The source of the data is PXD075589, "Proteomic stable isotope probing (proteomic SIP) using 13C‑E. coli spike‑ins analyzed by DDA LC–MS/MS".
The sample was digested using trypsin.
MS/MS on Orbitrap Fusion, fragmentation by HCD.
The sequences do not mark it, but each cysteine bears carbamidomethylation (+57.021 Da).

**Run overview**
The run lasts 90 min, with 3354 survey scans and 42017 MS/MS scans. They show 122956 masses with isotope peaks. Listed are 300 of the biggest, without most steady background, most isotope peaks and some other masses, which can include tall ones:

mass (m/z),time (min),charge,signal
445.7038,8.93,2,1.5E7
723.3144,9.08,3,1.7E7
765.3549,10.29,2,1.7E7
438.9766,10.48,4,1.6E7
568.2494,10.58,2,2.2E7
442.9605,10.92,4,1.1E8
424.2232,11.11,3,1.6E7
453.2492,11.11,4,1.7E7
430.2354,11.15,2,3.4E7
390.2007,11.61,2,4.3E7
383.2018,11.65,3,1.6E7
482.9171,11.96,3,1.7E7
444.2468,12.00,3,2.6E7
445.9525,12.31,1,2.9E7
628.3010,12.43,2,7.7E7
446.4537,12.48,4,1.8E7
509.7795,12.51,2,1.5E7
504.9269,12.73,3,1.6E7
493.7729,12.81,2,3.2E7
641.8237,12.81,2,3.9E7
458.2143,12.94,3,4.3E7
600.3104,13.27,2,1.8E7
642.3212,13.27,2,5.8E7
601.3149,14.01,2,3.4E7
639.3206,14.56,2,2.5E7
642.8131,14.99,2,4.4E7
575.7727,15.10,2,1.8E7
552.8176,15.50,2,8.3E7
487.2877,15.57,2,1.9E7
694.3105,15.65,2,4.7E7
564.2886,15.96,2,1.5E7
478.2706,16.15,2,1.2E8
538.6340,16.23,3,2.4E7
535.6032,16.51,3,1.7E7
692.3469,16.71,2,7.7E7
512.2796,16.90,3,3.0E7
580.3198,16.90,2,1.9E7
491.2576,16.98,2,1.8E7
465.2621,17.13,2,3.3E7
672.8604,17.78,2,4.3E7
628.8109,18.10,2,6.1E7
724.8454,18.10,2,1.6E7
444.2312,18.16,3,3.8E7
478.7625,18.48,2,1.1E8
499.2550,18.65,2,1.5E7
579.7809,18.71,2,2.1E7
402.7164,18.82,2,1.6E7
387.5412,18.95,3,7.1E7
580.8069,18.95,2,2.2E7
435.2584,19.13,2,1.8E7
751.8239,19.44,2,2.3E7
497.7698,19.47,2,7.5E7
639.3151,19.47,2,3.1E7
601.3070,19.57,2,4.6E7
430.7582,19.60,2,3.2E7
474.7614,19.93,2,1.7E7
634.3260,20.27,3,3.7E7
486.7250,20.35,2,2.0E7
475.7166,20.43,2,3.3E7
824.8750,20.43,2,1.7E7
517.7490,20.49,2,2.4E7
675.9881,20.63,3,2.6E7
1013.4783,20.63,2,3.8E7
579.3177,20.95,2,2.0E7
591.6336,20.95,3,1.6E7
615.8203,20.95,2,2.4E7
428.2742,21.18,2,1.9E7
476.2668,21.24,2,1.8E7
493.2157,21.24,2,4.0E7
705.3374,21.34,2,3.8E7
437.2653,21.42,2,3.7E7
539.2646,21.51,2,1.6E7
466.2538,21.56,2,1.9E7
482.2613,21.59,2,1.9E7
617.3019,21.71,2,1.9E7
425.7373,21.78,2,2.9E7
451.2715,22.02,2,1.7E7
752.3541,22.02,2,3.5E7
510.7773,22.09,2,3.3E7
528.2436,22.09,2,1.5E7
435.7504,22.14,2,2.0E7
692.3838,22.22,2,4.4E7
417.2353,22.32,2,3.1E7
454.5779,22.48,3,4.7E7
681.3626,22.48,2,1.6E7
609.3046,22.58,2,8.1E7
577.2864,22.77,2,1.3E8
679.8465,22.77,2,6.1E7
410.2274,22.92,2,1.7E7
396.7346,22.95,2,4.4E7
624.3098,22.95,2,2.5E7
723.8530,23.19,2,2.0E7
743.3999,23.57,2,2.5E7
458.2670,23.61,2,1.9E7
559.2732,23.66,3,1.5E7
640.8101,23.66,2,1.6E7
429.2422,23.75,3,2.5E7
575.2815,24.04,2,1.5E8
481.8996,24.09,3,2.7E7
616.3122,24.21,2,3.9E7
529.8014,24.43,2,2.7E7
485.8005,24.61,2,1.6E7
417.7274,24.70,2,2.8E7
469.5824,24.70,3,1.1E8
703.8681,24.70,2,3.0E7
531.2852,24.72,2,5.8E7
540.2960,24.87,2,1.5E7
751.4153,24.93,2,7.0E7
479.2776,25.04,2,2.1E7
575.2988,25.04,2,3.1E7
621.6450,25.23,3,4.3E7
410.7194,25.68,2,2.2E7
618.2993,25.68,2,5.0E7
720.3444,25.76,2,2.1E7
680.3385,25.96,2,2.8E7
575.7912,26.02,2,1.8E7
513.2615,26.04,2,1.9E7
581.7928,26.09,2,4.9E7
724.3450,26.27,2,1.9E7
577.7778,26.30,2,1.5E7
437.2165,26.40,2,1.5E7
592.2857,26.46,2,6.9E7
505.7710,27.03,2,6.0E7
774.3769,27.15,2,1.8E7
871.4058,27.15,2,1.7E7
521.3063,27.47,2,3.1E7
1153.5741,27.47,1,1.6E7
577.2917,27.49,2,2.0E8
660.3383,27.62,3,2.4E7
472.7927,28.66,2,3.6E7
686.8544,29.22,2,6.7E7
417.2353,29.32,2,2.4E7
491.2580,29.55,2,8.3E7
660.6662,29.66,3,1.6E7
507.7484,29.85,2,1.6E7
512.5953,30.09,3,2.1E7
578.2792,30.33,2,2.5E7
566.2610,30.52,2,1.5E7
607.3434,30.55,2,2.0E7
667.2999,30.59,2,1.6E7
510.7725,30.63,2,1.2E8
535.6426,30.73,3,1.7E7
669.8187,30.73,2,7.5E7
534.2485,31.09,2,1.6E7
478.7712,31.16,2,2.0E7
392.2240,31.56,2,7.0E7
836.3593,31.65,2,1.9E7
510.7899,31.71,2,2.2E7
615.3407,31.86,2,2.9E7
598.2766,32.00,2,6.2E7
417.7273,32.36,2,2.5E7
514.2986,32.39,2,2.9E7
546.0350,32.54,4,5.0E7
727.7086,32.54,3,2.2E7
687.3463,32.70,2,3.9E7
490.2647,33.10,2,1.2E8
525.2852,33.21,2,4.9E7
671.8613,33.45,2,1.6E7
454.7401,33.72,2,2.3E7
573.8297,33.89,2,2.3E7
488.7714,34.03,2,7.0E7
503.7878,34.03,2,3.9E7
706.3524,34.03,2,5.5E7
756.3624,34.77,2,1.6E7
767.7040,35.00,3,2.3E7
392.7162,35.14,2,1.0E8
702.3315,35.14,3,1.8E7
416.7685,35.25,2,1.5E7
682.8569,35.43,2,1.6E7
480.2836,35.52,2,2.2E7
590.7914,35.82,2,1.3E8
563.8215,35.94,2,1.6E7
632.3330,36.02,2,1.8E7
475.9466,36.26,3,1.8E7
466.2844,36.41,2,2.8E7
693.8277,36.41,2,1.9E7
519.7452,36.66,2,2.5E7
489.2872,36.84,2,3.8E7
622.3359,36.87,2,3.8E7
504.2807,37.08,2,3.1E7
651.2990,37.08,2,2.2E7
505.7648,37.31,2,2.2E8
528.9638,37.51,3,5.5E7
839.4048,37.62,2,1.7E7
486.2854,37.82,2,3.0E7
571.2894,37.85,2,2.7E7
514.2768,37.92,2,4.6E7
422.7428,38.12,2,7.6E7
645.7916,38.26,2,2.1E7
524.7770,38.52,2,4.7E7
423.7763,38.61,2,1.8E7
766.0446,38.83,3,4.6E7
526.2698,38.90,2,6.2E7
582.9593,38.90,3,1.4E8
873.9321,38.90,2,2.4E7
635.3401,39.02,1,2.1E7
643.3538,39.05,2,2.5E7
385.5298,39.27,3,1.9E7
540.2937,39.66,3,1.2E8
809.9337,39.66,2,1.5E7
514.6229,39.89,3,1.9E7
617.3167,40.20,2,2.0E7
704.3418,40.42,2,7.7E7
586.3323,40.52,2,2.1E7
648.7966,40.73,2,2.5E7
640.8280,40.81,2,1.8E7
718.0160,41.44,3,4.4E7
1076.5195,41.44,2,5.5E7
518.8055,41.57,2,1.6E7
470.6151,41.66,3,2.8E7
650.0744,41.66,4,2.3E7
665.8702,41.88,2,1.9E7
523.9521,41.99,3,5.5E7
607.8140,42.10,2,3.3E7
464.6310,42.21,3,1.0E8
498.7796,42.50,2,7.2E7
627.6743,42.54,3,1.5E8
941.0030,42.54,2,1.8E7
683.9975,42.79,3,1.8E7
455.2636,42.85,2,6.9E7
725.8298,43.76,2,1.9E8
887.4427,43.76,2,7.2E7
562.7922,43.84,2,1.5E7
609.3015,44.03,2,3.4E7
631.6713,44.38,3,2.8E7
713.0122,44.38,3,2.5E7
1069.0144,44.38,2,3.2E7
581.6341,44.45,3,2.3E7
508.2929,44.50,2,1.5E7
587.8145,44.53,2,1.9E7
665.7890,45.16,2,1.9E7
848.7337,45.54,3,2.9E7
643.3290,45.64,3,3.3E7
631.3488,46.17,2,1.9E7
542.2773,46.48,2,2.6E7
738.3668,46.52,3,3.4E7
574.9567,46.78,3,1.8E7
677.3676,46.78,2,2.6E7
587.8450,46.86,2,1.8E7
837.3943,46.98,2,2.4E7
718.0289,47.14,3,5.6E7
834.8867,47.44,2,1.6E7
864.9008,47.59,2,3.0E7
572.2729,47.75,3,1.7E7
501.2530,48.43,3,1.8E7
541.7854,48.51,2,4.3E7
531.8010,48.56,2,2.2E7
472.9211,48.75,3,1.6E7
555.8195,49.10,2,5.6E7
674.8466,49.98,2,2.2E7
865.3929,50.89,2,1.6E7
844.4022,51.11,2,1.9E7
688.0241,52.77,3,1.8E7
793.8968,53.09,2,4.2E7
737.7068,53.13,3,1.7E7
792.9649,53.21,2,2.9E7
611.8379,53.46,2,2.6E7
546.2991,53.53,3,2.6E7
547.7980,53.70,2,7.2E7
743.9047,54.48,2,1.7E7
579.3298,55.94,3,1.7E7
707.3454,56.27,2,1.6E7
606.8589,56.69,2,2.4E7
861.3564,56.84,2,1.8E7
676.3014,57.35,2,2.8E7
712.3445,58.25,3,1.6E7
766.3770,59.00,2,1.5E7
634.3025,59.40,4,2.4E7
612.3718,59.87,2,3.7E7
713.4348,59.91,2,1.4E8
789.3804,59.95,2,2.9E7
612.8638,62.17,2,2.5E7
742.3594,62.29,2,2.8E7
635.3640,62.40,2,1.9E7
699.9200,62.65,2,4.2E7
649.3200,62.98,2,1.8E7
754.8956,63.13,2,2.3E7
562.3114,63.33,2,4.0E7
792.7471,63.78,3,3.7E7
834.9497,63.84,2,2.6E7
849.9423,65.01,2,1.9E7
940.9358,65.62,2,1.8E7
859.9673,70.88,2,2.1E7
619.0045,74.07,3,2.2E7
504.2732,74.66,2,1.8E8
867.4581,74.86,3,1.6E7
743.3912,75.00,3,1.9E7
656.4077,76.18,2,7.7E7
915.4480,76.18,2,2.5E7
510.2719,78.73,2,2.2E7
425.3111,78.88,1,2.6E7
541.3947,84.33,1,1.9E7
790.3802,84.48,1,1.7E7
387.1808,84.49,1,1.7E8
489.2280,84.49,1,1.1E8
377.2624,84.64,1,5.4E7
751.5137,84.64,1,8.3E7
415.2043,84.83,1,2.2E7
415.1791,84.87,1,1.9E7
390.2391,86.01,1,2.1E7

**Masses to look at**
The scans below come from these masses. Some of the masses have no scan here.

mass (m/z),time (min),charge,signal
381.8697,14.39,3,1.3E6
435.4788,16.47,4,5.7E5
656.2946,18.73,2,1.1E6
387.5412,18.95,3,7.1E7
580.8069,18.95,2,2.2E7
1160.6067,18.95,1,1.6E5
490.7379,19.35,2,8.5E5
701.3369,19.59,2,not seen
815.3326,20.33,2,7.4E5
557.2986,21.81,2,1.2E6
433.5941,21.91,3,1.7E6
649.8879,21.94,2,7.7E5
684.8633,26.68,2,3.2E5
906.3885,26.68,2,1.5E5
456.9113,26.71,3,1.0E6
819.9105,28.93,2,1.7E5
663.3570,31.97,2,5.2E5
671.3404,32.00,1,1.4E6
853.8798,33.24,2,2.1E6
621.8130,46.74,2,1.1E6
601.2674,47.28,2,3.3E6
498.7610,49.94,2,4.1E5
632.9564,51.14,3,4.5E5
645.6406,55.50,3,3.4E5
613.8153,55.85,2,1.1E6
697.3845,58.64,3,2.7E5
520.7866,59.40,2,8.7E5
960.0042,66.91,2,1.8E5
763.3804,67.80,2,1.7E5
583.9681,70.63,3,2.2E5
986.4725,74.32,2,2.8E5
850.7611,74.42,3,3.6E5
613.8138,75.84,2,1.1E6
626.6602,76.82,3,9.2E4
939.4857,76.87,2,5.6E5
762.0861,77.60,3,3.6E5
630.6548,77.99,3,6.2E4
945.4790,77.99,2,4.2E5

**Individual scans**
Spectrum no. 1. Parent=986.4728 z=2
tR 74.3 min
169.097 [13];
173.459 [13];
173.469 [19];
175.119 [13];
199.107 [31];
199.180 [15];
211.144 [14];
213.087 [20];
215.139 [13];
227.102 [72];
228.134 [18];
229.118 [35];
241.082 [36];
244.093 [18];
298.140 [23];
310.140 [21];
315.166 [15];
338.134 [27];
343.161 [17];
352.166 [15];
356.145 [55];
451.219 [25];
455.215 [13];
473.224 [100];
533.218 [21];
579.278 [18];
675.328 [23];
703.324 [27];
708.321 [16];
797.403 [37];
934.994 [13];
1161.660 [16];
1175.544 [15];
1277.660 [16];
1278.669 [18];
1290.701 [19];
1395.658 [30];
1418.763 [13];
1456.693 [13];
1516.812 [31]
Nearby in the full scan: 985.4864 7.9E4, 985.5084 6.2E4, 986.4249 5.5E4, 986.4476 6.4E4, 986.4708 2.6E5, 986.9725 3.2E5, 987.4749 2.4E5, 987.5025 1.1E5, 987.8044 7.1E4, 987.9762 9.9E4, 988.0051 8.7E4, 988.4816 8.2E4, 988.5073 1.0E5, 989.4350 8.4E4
Interpretation: ITGLDPAEPCFQGLPEEV (confidence 60%)
Assignments:
y4	473.22
y10	1175.54
b2	215.14
b8	797.40
y2-H2O	229.12
y4-H2O	455.22
internal PAE	298.14
internal PEE-H2O	338.13
internal PEE	356.15
internal PCFQ	533.22
internal PCFQGL	703.32

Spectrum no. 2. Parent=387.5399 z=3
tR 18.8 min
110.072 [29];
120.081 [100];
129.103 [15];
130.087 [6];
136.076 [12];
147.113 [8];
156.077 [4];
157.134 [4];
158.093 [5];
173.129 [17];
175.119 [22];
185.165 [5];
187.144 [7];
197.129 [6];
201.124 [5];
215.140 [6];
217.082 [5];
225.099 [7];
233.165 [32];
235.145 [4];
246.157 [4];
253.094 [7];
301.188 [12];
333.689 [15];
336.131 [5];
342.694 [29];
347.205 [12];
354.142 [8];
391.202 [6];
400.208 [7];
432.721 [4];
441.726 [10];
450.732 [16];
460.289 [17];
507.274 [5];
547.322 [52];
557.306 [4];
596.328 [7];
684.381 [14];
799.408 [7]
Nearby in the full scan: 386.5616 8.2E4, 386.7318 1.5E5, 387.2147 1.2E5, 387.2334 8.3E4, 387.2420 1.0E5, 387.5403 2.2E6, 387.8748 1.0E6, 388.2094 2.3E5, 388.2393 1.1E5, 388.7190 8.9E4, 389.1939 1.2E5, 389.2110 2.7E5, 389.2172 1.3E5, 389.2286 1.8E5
Interpretation: FITDHSITAR (confidence 99%)
Assignments:
y1	175.12
y2	246.16
y3	347.21
y4	460.29
y5	547.32
y6	684.38
y6 2+	342.69
y7	799.41
y7 2+	400.21
y8 2+	450.73
y9 2+	507.27
y1-NH3	158.09
y6-H2O 2+	333.69
y7-H2O 2+	391.20
y8-H2O 2+	441.73
a2	233.17
internal SI-CO	173.13
internal IT-CO	187.14
internal IT-H2O	197.13
internal SI	201.12
internal IT	215.14
internal TD	217.08
internal HS	225.10
internal DH	253.09
internal TDH-H2O	336.13
internal TDH	354.14
immonium H	110.07
immonium F	120.08

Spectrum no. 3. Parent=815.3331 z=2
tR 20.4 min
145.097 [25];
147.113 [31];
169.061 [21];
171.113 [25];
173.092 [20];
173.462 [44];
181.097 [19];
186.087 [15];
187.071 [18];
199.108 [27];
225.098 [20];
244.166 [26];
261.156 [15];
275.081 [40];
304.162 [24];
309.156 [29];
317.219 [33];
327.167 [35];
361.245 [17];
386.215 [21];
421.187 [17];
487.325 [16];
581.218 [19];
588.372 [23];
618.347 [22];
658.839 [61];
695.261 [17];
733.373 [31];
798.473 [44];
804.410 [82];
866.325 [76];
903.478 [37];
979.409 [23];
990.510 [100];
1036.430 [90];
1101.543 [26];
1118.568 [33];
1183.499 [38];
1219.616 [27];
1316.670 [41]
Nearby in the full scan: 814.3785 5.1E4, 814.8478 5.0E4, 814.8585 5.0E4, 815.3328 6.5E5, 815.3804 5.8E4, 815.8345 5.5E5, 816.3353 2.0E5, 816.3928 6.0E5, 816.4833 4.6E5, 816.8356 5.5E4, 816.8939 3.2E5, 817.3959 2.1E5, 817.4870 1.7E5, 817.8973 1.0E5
Interpretation: TANCFGLGNNCCNK (confidence 99%)
Assignments:
y1	147.11
y2	261.16
y3	421.19
y4	581.22
y5	695.26
y7	866.33
y8	979.41
y9	1036.43
y10	1183.50
b2	173.09
a2	145.10

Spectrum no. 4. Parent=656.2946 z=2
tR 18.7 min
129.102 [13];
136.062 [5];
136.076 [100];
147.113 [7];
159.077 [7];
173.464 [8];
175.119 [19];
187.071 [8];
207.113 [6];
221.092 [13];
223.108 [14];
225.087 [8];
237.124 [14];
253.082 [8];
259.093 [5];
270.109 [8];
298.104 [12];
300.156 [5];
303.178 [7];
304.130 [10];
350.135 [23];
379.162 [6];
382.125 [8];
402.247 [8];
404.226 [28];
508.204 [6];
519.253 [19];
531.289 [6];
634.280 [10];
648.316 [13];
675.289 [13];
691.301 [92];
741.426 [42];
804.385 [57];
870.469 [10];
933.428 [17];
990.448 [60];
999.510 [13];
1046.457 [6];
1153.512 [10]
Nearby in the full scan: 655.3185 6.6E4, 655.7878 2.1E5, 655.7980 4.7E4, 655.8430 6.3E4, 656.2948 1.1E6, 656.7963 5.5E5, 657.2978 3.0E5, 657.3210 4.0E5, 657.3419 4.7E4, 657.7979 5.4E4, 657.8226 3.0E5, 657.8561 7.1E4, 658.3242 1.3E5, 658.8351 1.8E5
Interpretation: TYEELPENCR selected as M+1 (confidence 30%); SGHPEEEELER (confidence 10%)
More than one sequence is compatible with the scan.
Assignments (top candidate):
y1	175.12
y5	675.29
y8	1046.46
a2	237.12
immonium Y	136.08

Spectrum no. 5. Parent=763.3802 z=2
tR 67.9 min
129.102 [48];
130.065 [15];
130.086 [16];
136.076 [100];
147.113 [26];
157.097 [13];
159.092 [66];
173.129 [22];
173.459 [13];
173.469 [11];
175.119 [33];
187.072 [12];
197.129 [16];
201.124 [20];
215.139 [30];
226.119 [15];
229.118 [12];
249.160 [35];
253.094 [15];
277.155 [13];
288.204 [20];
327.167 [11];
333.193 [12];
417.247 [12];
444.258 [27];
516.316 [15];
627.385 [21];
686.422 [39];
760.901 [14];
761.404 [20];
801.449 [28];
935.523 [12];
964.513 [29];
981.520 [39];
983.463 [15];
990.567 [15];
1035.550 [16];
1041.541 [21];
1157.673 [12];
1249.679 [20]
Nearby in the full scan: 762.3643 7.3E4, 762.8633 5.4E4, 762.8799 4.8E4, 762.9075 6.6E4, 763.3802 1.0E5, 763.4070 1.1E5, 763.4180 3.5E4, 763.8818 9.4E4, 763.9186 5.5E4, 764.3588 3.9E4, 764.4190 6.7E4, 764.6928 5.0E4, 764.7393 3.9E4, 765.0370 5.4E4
Interpretation: unknown

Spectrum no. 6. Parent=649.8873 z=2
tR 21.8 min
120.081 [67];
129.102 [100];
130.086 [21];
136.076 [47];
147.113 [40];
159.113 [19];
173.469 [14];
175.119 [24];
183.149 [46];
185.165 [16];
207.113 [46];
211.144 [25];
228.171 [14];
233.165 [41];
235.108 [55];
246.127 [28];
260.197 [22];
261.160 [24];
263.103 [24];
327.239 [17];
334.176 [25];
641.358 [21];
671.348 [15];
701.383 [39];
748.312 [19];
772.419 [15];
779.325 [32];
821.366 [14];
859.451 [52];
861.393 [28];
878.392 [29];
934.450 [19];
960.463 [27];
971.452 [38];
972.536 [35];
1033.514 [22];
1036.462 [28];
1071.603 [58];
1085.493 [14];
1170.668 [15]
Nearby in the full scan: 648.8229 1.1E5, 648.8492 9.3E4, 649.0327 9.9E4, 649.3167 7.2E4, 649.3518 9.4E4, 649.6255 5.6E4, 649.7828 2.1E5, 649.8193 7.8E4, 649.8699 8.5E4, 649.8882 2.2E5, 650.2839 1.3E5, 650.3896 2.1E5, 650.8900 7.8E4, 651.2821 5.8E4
Interpretation: KVVISAPATGDIK (confidence 99%)
Assignments:
y1	147.11
y2	260.20
y7	701.38
y8	772.42
y9	859.45
y10	972.54
y11	1071.60
y12	1170.67
b2	228.17
b3	327.24
y1-H2O	129.10
y1-NH3	130.09
b2-NH3	211.14

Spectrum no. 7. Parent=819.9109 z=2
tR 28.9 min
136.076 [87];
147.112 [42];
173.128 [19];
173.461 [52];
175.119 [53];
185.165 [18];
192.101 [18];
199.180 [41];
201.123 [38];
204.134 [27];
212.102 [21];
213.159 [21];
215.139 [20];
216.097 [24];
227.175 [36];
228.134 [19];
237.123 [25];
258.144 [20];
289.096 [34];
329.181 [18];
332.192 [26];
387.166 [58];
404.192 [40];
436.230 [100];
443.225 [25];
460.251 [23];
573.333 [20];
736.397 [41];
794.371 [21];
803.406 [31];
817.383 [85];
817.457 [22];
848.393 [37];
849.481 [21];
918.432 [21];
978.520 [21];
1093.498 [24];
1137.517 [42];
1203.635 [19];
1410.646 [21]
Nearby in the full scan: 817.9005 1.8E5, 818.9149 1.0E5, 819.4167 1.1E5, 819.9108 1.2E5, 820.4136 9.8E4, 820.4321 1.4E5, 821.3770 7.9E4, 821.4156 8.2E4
Interpretation: YTNGPQEIYIQQGK (confidence 99%)
Assignments:
y1	147.11
y2	204.13
y3	332.19
y4	460.25
y5	573.33
y6	736.40
y7	849.48
y8	978.52
y10	1203.64
y4-NH3	443.23
a2	237.12
immonium Y	136.08

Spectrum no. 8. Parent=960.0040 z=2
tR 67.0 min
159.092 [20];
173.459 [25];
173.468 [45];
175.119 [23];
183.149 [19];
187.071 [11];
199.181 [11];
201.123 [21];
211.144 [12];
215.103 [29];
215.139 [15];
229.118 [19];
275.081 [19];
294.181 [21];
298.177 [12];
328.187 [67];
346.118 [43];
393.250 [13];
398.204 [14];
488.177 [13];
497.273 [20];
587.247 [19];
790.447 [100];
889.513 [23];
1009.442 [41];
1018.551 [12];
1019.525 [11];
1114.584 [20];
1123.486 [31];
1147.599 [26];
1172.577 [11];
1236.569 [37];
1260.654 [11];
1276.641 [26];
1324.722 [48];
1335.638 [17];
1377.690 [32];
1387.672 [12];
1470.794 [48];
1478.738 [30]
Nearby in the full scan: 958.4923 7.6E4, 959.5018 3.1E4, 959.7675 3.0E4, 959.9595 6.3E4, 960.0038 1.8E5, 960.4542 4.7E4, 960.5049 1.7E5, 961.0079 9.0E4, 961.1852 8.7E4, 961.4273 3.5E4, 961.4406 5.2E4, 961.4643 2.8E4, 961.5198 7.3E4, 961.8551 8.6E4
Interpretation: VDLLTTEEEVPTAQVFK (confidence 99%)
Assignments:
y2	294.18
y3	393.25
y7	790.45
y8	889.51
y9	1018.55
y10	1147.60
y11	1276.64
y12	1377.69
y13	1478.74
b2	215.10
b3	328.19
internal VPT	298.18
internal PTAQ	398.20
internal PTAQV	497.27

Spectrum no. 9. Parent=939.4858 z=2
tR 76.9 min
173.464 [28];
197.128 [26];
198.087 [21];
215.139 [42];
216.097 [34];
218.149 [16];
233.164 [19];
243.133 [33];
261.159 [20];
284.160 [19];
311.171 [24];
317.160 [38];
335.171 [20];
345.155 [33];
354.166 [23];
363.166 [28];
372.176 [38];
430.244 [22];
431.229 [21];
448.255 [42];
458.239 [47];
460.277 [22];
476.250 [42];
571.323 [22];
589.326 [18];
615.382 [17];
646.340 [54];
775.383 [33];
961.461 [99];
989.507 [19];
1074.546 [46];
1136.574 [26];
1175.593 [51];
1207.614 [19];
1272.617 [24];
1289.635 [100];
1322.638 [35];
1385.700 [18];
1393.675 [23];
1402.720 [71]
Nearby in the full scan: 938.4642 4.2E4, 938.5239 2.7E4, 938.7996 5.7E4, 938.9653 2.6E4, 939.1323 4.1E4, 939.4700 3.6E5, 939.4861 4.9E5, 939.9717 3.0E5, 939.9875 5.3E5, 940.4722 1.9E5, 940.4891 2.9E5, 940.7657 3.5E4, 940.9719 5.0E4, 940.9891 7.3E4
Interpretation: GGTFLLNTIWEGEELAK (confidence 99%)
Assignments:
y2	218.15
y4	460.28
y6	646.34
y7	775.38
y8	961.46
y9	1074.55
y10	1175.59
y12	1402.72
b3	216.10
b4	363.17
b5	476.25
y12-NH3	1385.70
b3-H2O	198.09
b4-H2O	345.16
b5-H2O	458.24
b6-H2O	571.32
b12-NH3	1272.62
a4	335.17
a5	448.26
internal TI-H2O	197.13
internal TI	215.14
internal FL-CO	233.16
internal EL	243.13
internal FL	261.16
internal EEL-H2O	354.17
internal EEL	372.18

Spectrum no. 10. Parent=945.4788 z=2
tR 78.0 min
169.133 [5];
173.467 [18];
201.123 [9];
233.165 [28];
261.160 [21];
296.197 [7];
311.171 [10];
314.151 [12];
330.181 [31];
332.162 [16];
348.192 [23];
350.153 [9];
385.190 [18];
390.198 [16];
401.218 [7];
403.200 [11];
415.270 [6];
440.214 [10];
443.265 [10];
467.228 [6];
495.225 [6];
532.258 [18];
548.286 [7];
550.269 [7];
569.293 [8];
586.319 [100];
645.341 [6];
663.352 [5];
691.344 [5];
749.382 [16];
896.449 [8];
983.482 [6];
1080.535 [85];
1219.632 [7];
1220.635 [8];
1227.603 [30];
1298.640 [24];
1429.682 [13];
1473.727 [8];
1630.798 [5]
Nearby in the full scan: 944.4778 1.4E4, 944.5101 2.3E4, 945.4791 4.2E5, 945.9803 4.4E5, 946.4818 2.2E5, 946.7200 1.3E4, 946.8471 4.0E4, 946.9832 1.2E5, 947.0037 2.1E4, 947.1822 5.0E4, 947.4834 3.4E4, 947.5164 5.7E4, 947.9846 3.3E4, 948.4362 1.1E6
Interpretation: FLSLMAFPSFYPVNEK (confidence 99%)
Assignments:
y3	390.20
y5	586.32
y6	749.38
y7	896.45
y8	983.48
y9	1080.54
y10	1227.60
y11	1298.64
y12	1429.68
b2	261.16
b3	348.19
b6	663.35
y5-NH3	569.29
y9-NH3 2+	532.26
b3-H2O	330.18
b4-H2O	443.27
b6-H2O	645.34
a2	233.17
internal LS	201.12
internal PVN	311.17
internal SLM-H2O	314.15
internal SLM	332.16
internal MAF	350.15
internal SLMA	403.20
internal PVNE	440.21
internal PSFY	495.23
internal PSFYPV	691.34

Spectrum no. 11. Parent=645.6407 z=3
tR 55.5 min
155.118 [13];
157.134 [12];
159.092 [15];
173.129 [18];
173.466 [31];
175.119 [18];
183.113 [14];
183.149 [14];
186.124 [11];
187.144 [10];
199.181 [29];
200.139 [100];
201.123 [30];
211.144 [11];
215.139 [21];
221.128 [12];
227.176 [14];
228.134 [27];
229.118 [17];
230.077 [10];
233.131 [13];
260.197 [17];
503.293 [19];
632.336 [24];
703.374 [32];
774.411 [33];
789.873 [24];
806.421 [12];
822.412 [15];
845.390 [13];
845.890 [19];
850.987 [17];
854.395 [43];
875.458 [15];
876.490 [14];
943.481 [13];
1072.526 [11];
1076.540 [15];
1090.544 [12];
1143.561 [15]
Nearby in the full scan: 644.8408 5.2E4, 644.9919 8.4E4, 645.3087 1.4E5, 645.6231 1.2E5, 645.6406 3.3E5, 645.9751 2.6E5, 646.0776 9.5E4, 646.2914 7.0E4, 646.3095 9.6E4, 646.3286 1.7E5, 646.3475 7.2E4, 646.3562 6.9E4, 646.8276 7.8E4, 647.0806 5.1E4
Interpretation: NIESANYAEHWCSLLK (confidence 99%)
Assignments:
y2	260.20
y3 2+	187.14
y6	806.42
y7	943.48
y8	1072.53
y9	1143.56
y13 2+	789.87
y14 2+	854.40
b2	228.13
a2	200.14
immonium W	159.09

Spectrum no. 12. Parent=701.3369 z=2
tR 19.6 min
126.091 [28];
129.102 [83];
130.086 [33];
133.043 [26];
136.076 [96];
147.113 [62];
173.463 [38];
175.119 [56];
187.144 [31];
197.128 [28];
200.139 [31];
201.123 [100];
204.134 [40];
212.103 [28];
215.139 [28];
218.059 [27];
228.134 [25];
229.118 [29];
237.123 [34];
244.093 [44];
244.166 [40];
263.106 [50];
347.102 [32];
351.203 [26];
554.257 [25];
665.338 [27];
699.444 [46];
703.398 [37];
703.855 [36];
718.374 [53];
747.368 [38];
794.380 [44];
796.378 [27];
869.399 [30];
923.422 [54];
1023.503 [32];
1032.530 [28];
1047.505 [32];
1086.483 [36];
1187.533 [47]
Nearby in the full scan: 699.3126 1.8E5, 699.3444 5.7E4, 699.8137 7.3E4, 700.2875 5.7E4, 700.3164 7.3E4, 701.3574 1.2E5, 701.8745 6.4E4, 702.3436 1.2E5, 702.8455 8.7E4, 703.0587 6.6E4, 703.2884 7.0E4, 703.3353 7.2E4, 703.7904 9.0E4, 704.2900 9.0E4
Interpretation: ITTYEEYQAQR (confidence 99%)
Assignments:
y1	175.12
y5	665.34
y6	794.38
y7	923.42
y8	1086.48
y9	1187.53
b2	215.14
b2-H2O	197.13
a2	187.14
immonium Y	136.08

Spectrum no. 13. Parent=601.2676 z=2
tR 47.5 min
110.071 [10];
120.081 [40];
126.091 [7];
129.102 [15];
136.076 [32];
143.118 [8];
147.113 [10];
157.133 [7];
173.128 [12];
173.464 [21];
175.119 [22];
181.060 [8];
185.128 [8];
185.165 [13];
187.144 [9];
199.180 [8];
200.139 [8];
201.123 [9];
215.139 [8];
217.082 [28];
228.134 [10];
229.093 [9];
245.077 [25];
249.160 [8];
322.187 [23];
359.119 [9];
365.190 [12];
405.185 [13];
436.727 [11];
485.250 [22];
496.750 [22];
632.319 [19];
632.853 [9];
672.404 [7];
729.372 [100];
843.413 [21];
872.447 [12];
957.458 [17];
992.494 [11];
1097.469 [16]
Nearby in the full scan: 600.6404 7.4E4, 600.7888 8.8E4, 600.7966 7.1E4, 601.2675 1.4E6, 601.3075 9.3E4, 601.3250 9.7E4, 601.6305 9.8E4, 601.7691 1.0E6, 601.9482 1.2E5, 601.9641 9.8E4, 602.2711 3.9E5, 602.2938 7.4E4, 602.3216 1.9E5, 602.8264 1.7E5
Interpretation: DENNPFYFR (confidence 99%)
Assignments:
y1	175.12
y2	322.19
y3	485.25
y4	632.32
y5	729.37
y5 2+	365.19
y6	843.41
y7	957.46
b2	245.08
b3	359.12
a2	217.08
internal NN	229.09
immonium F	120.08
immonium Y	136.08

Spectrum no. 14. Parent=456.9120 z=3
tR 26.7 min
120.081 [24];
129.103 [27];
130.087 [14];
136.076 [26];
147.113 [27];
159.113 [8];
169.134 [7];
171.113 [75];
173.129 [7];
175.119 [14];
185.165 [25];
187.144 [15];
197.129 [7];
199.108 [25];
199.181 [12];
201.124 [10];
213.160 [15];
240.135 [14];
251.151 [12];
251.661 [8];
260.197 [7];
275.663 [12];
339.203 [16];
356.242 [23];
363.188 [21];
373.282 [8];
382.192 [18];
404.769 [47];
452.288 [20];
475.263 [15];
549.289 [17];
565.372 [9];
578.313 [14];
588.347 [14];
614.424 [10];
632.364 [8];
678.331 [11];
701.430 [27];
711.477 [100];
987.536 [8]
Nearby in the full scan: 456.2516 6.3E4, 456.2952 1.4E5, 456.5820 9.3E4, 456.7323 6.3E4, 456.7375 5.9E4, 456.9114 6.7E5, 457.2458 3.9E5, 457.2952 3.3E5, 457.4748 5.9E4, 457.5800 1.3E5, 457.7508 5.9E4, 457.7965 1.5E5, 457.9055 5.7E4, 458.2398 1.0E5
Interpretation: MLHPVLESVSEK (confidence 99%)
Assignments:
y1	147.11
y3	363.19
y5	549.29
y6	678.33
y9	987.54
b3	382.19
b5	578.31
y1-H2O	129.10
y1-NH3	130.09

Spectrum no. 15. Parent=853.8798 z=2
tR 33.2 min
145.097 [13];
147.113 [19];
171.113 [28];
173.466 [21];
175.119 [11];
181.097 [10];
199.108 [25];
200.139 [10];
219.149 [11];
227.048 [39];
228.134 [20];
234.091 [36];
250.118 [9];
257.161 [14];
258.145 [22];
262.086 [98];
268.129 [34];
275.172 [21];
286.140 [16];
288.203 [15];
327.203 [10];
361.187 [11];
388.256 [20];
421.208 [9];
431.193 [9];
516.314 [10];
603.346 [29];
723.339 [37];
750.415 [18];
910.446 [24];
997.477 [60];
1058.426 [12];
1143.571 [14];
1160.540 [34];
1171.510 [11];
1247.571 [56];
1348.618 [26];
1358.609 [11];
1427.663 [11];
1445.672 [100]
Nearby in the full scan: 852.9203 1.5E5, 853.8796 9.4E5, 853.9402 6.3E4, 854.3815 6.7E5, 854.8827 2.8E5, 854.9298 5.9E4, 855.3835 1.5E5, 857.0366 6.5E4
Interpretation: TCPTSYSCFSQIQK (confidence 99%)
Assignments:
y1	147.11
y2	275.17
y3	388.26
y4	516.31
y5	603.35
y6	750.42
y7	910.45
y8	997.48
y9	1160.54
y10	1247.57
y11	1348.62
y12	1445.67
y12 2+	723.34
b2	262.09
y2-H2O	257.16
y2-NH3	258.15
y12-H2O	1427.66
a2	234.09
internal PT-CO	171.11
internal PT-H2O	181.10
internal PT	199.11
internal PTS-H2O	268.13
internal PTS	286.14

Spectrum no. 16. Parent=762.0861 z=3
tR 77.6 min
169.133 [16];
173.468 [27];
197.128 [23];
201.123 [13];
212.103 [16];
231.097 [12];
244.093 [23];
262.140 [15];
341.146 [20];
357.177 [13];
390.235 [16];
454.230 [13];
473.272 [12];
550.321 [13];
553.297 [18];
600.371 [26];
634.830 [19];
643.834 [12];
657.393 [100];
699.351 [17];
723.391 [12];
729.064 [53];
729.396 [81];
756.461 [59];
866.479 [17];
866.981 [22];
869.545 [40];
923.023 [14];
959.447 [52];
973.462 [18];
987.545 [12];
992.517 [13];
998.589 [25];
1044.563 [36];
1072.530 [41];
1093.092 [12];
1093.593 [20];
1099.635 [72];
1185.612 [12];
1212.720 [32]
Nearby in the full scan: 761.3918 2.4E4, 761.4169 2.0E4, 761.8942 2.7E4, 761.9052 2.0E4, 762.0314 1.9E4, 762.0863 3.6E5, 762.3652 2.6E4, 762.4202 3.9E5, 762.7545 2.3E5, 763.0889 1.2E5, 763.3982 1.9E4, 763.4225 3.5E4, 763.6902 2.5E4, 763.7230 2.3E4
Interpretation: VPNELYDQILTELVGPIKDK (confidence 99%)
Assignments:
y2	262.14
y3	390.24
y5	600.37
y6	657.39
y7	756.46
y8	869.55
y9	998.59
y10	1099.64
y10 2+	550.32
y11	1212.72
y15 2+	866.48
y16 2+	923.02
y17 2+	987.55
y18 2+	1044.56
y19 2+	1093.09
y19 3+	729.06
b2	197.13
b5	553.30
b8	959.45
b9	1072.53
b10	1185.61
a2	169.13
internal PN	212.10
internal TE	231.10
internal NE	244.09
internal PNE	341.15
internal NEL	357.18
internal PNEL	454.23
y19 3+ M+1	729.40
y15 2+ M+1	866.98
y19 2+ M+1	1093.59

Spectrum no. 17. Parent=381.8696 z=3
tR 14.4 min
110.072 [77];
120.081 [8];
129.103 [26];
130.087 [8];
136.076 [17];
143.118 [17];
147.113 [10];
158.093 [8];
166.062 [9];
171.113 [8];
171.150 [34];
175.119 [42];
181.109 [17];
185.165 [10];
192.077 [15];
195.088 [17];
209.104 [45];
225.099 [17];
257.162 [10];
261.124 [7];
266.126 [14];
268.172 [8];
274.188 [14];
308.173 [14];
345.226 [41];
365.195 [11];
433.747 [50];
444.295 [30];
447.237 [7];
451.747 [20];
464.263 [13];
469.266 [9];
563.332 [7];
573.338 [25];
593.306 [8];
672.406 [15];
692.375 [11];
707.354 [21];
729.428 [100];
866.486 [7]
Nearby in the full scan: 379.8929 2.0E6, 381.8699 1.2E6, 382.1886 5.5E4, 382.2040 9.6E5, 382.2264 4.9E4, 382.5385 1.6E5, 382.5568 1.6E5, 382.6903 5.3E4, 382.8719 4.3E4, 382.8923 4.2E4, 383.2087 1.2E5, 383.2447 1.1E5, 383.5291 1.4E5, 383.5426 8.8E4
Interpretation: IVSHPYWNK (confidence 90%)
Assignments:
y1	147.11
y3	447.24
y5	707.35
y1-H2O	129.10
y1-NH3	130.09
a2	185.17
immonium H	110.07
immonium Y	136.08

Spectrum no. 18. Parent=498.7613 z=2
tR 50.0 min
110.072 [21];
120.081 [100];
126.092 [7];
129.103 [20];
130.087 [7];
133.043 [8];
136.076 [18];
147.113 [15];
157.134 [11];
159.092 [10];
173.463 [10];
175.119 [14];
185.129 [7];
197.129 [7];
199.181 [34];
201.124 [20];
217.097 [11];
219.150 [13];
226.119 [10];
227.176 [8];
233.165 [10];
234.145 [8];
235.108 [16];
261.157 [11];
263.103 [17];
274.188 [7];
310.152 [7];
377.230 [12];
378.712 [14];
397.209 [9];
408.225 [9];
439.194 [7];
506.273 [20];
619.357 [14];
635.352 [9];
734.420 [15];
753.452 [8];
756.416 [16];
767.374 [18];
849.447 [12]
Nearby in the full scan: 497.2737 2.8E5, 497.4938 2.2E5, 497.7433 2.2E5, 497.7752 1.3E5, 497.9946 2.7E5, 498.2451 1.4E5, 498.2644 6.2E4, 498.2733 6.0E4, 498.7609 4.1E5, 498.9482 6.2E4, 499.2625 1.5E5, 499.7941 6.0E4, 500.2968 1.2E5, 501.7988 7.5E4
Interpretation: FDVNLFNK (confidence 99%)
Assignments:
y1	147.11
y2	261.16
y3	408.23
y5	635.35
y6	734.42
y7	849.45
b2	263.10
y1-H2O	129.10
y1-NH3	130.09
a2	235.11
immonium F	120.08

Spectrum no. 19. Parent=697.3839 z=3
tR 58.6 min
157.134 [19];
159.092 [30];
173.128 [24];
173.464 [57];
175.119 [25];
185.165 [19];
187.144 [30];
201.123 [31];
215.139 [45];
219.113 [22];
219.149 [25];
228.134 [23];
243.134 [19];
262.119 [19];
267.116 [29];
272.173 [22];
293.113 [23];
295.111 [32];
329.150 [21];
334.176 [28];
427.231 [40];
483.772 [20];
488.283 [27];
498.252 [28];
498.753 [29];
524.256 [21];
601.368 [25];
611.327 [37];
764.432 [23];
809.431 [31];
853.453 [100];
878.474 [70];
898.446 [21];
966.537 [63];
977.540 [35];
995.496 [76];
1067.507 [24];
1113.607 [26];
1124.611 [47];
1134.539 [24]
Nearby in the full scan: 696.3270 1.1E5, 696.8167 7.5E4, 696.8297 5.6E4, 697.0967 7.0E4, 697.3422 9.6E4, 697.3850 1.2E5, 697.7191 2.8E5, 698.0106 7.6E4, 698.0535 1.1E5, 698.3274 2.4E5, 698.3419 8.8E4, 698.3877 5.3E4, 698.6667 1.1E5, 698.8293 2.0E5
Interpretation: LRPETAQGIFVNYLNVQK (confidence 90%)
Assignments:
y4	488.28
y5	601.37
y6	764.43
y7	878.47
y8	977.54
y9	1124.61
b8	853.45
b8 2+	427.23
b9	966.54
b9 2+	483.77
b10	1113.61
b3-H2O 2+	175.12

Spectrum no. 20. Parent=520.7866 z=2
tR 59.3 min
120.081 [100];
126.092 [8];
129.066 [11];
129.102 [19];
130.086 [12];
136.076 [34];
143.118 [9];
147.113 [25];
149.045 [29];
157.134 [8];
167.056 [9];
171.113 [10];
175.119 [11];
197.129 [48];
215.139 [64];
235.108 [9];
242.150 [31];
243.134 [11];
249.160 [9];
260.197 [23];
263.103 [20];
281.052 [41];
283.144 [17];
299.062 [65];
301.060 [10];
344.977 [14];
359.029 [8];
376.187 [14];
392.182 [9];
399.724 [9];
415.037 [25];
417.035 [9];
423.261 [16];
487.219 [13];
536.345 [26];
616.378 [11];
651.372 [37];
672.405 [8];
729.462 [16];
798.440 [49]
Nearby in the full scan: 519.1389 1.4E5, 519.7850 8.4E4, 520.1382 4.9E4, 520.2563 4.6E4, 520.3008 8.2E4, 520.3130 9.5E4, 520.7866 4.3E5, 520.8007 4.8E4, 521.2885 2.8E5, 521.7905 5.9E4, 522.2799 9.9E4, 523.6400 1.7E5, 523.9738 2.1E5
Interpretation: EIFDLYIK (confidence 99%)
Assignments:
y1	147.11
y2	260.20
y3	423.26
y4	536.35
y5	651.37
y6	798.44
y6 2+	399.72
b2	243.13
y1-H2O	129.10
y1-NH3	130.09
b4-H2O	487.22
a2	215.14
internal FD-CO	235.11
internal FD	263.10
internal IFD	376.19
internal DLY	392.18
immonium F	120.08
immonium Y	136.08

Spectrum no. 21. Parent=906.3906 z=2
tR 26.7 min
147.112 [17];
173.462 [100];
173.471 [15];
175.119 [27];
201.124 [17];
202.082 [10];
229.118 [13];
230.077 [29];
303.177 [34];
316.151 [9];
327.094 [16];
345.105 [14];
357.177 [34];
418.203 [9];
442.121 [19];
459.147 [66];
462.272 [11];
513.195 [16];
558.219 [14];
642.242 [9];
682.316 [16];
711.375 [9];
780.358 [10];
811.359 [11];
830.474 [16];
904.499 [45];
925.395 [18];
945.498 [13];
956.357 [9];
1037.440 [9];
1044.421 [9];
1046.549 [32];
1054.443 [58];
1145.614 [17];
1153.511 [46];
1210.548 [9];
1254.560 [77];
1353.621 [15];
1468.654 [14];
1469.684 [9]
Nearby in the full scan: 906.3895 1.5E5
Interpretation: NDNDVTVENEYTDGAR (confidence 99%)
Assignments:
y1	175.12
y3	303.18
y4	418.20
y6	682.32
y7	811.36
y8	925.40
y9	1054.44
y10	1153.51
y11	1254.56
y12	1353.62
y13	1468.65
b2	230.08
b4	459.15
b5	558.22
b3-NH3	327.09
b4-NH3	442.12
b6-NH3	642.24
a2	202.08
internal VT	201.12
internal VE	229.12
internal DVT	316.15
internal DND	345.11

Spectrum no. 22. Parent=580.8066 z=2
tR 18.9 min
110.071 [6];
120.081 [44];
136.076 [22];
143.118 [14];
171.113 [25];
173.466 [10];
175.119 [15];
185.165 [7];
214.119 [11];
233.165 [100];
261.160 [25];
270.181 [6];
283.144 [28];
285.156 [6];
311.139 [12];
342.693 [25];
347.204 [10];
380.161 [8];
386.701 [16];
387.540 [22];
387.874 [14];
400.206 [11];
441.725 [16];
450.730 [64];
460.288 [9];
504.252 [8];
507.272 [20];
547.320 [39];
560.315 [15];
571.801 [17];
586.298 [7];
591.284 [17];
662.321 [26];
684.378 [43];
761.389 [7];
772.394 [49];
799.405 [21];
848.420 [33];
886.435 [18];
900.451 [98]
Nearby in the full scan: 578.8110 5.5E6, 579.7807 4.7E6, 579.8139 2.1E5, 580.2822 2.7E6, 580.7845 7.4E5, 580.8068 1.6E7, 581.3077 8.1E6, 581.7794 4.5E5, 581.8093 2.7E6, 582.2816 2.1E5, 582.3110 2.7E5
The same neutral mass as scan 2, in a different charge state and at about the same time. Shared peaks include that scan's y4, y5, y6, y6 2+, y7, y7 2+, y8 2+ and y9 2+.
Interpretation: FITDHSITAR (confidence 99%)
Assignments:
y1	175.12
y3	347.20
y4	460.29
y5	547.32
y6	684.38
y6 2+	342.69
y7	799.41
y7 2+	400.21
y8	900.45
y8 2+	450.73
y9 2+	507.27
b2	261.16
y8-H2O 2+	441.73
a2	233.17
precursor-H2O 2+	571.80
immonium H	110.07
immonium F	120.08
Further peaks fit a co-eluting peptide: YFSVASGGGTGR (2+), giving b2 311.14, y6 504.25, y7 591.28, y8 662.32, y9 761.39, y10 848.42

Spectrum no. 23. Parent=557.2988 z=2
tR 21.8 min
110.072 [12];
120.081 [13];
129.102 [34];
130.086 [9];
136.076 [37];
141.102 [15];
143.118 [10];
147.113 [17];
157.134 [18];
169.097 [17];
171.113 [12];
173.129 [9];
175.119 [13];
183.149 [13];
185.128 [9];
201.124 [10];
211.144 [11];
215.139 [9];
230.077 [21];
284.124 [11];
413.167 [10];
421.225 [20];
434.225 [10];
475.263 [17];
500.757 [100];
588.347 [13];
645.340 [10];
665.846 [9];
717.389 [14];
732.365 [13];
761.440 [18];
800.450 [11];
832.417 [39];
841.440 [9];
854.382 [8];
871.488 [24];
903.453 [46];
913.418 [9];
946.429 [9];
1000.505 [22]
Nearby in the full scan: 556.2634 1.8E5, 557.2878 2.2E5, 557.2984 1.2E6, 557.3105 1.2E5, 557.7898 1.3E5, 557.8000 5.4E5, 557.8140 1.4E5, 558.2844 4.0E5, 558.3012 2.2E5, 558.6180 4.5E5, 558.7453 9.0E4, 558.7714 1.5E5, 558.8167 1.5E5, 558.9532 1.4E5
Interpretation: IPADEIVNSR (confidence 99%)
Assignments:
y1	175.12
y4	475.26
y5	588.35
y6	717.39
y7	832.42
y8	903.45
y9	1000.51
y9 2+	500.76
b2	211.14
a2	183.15
internal PA-CO	141.10
internal PA	169.10
internal PAD	284.12
internal PADE	413.17

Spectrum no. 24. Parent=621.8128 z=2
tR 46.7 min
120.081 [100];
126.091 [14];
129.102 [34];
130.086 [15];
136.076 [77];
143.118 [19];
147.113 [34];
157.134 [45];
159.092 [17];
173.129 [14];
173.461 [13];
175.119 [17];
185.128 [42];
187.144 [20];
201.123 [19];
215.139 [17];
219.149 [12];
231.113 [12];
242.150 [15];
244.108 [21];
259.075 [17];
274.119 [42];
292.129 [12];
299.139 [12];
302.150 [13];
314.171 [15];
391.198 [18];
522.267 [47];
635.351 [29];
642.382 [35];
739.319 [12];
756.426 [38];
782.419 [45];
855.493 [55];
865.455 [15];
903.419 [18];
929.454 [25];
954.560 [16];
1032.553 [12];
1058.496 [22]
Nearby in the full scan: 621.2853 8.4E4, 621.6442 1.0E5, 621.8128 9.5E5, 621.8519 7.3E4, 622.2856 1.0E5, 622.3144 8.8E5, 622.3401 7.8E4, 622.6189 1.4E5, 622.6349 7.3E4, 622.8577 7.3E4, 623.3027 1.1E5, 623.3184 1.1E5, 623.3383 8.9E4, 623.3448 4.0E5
Interpretation: LAEM[Oxidation]FINNFK (confidence 99%)
Assignments:
y1	147.11
y4	522.27
y5	635.35
y6	782.42
y7	929.45
y8	1058.50
b2	185.13
b3	314.17
y1-H2O	129.10
y1-NH3	130.09
y3-NH3	391.20
y7-CH4SO	865.46
a2	157.13
immonium F	120.08

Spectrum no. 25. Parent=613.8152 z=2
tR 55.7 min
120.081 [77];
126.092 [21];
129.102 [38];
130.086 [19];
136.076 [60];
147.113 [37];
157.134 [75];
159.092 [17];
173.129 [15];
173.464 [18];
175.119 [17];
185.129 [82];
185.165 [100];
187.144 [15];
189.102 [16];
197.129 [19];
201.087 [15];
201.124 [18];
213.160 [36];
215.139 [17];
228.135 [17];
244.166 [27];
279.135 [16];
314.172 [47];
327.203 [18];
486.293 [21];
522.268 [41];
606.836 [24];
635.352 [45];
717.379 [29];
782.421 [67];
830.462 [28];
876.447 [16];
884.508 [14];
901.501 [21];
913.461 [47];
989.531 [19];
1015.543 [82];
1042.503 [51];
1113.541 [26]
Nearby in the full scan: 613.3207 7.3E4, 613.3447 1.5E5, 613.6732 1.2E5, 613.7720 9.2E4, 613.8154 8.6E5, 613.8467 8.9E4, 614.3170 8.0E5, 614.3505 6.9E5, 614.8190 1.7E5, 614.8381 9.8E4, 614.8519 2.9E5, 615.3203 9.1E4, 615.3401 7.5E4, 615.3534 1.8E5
Compared with scan 24, this peptide measures about 16.00 Da lighter. The peaks in common include scan 24's b2, b3, y1, y4, y5 and y6. Moved by the same mass: that scan's y7 to 913.46, y8 to 1042.50.
Interpretation: LAEMFINNFK (confidence 99%)
Assignments:
y1	147.11
y4	522.27
y5	635.35
y6	782.42
y7	913.46
y8	1042.50
y9	1113.54
b2	185.13
b3	314.17
y1-H2O	129.10
y1-NH3	130.09
a2	157.13
internal AE	201.09
internal IN	228.14
immonium F	120.08

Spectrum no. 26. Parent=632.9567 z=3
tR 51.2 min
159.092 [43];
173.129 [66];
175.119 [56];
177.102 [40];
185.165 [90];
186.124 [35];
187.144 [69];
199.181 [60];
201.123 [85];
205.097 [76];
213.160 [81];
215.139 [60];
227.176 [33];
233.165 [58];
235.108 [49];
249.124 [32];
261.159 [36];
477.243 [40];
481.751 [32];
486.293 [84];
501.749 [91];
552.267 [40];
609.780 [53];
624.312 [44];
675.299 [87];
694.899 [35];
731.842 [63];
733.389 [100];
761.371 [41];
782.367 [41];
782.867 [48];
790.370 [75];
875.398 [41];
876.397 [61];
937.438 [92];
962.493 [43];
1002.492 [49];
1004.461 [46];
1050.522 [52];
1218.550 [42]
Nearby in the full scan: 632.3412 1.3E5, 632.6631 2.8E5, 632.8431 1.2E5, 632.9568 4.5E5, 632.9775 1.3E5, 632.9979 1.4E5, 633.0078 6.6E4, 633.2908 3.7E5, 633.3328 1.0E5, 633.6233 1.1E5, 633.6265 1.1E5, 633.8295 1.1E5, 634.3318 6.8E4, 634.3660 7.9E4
Interpretation: FGETLMDVQDHFSTNR (confidence 99%)
Assignments:
y1	175.12
y4	477.24
y5	624.31
y6	761.37
y7	876.40
y8	1004.46
y9 2+	552.27
y10	1218.55
y10 2+	609.78
y11 2+	675.30
y12 2+	731.84
y13 2+	782.37
y15 2+	875.40
b2	205.10
a2	177.10
y13 2+ M+1	782.87

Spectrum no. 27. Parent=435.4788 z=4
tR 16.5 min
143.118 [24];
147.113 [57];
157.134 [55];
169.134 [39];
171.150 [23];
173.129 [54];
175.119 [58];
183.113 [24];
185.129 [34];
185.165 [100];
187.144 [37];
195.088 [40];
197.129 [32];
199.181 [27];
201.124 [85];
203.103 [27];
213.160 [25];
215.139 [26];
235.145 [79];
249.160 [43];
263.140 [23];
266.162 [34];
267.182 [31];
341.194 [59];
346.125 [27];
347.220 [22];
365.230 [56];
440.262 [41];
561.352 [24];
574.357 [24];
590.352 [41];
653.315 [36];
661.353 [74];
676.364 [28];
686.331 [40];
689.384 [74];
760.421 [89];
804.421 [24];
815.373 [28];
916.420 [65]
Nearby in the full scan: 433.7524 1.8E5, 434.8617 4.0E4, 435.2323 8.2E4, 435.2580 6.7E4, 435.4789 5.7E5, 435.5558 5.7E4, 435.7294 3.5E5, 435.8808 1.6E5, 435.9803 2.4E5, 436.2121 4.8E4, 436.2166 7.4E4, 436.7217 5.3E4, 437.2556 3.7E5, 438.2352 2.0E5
Interpretation: KHVPVYVTEDMVGHK (confidence 99%)
Assignments:
y1	147.11
y3	341.19
y4	440.26
y6	686.33
y7	815.37
y8	916.42
b2	266.16
b3	365.23
b5	561.35
b3-H2O	347.22
internal TED	346.13

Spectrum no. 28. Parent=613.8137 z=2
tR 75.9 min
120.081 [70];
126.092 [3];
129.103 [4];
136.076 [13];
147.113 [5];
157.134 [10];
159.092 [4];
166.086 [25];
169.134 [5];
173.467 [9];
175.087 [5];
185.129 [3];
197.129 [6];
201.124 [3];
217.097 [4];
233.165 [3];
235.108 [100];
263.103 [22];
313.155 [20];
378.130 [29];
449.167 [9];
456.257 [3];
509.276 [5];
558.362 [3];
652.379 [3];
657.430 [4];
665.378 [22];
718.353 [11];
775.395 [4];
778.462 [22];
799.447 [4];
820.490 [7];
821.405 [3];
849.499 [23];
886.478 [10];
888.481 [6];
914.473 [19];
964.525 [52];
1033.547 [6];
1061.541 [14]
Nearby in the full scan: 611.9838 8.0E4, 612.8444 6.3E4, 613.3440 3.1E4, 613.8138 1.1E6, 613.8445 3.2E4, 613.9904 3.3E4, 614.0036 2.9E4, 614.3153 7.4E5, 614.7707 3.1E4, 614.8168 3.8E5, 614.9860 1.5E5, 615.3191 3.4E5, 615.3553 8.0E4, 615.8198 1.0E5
Interpretation: DFDAIRPVFF (confidence 99%)
Assignments:
y1	166.09
y2	313.16
y4	509.28
y5	665.38
y6	778.46
y7	849.50
y8	964.53
b2	263.10
b3	378.13
b4	449.17
b6	718.35
b8	914.47
b9	1061.54
a2	235.11
a8	886.48
a9	1033.55
internal AI-CO	157.13
internal PV-CO	169.13
internal AI	185.13
internal PV	197.13
internal DAIR	456.26
immonium F	120.08

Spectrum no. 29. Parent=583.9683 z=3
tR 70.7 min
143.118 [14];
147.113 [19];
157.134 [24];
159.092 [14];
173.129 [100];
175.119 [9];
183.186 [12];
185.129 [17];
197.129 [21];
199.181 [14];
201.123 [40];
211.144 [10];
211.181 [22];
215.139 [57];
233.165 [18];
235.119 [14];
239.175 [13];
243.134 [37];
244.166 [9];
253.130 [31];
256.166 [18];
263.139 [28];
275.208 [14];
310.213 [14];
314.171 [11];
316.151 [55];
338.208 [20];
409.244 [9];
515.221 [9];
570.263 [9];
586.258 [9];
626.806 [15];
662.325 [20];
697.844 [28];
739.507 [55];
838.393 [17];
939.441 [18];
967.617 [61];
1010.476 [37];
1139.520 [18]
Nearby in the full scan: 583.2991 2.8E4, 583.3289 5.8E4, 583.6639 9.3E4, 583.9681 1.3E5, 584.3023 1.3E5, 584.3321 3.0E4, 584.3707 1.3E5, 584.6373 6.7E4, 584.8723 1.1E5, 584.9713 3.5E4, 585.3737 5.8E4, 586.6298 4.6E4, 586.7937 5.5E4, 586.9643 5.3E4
Interpretation: ELIAALEATFDDADKK (confidence 99%)
Assignments:
y1	147.11
y2	275.21
y7	838.39
y8	939.44
y9	1010.48
y10	1139.52
y10 2+	570.26
y11 2+	626.81
y12 2+	662.33
y13 2+	697.84
b2	243.13
b3-H2O	338.21
b4-H2O	409.24
a2	215.14
internal IAA	256.17
internal ALE	314.17

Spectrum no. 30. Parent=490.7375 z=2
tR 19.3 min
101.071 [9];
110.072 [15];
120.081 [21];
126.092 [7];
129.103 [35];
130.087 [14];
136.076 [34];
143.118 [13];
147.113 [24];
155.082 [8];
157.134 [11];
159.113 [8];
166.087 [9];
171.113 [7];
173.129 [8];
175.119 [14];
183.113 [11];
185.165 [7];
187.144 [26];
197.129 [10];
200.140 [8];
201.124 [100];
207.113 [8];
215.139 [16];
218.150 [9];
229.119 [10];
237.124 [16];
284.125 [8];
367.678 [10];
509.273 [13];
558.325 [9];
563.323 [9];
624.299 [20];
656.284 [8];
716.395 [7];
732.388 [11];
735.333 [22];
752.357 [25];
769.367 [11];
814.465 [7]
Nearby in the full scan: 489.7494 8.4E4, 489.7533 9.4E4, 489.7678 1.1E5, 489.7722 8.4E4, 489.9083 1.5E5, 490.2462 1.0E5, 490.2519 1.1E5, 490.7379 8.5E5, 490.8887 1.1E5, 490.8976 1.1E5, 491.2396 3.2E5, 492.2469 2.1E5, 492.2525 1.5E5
Interpretation: unknown

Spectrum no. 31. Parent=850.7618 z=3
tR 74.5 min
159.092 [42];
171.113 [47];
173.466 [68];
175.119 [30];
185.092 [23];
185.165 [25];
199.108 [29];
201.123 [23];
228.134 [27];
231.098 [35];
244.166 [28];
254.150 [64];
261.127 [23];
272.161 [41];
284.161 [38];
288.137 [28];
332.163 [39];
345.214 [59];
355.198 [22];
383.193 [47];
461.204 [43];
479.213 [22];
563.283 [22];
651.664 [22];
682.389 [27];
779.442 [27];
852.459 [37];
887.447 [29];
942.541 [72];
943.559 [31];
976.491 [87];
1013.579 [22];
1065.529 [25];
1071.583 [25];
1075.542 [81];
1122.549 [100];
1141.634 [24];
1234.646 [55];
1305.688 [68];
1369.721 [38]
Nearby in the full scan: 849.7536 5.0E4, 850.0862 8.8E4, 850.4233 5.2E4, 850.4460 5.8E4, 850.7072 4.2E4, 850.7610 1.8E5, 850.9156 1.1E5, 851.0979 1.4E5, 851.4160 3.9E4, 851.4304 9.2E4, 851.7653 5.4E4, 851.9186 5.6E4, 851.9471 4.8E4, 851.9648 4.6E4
Interpretation: GITEPTPTFSACFGAAFLSLHPTK (confidence 90%)
Assignments:
y3	345.21
y6	682.39
y8	942.54
y9	1013.58
y11	1141.63
y18 2+	976.49
y20 2+	1075.54
b2	171.11
b3	272.16
b3-H2O	254.15
b4-H2O	383.19
a3	244.17

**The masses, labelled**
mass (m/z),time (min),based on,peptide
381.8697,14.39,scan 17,IVSHPYWNK
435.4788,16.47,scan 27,KHVPVYVTEDMVGHK
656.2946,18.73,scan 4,TYEELPENCR selected as M+1 (only a guess)
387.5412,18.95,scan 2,FITDHSITAR
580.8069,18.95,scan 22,FITDHSITAR
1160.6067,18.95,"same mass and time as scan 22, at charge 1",FITDHSITAR
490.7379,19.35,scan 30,not assigned
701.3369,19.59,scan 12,ITTYEEYQAQR
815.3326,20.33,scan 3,TANCFGLGNNCCNK
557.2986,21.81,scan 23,IPADEIVNSR
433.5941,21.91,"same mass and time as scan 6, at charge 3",KVVISAPATGDIK
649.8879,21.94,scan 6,KVVISAPATGDIK
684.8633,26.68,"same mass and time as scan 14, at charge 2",MLHPVLESVSEK
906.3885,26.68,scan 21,NDNDVTVENEYTDGAR
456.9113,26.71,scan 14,MLHPVLESVSEK
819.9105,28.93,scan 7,YTNGPQEIYIQQGK
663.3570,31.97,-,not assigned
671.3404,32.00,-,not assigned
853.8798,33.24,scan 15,TCPTSYSCFSQIQK
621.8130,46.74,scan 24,LAEM[Oxidation]FINNFK
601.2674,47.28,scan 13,DENNPFYFR
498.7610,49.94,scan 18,FDVNLFNK
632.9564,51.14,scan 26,FGETLMDVQDHFSTNR
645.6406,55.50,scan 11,NIESANYAEHWCSLLK
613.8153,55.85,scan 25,LAEMFINNFK
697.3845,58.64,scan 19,LRPETAQGIFVNYLNVQK
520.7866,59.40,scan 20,EIFDLYIK
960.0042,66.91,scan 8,VDLLTTEEEVPTAQVFK
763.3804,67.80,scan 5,not assigned
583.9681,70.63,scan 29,ELIAALEATFDDADKK
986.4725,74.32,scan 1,ITGLDPAEPCFQGLPEEV (uncertain)
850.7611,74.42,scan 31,GITEPTPTFSACFGAAFLSLHPTK
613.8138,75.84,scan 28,DFDAIRPVFF
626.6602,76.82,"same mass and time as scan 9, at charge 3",GGTFLLNTIWEGEELAK
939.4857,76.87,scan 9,GGTFLLNTIWEGEELAK
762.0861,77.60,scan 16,VPNELYDQILTELVGPIKDK
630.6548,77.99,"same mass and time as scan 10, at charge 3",FLSLMAFPSFYPVNEK
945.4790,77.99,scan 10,FLSLMAFPSFYPVNEK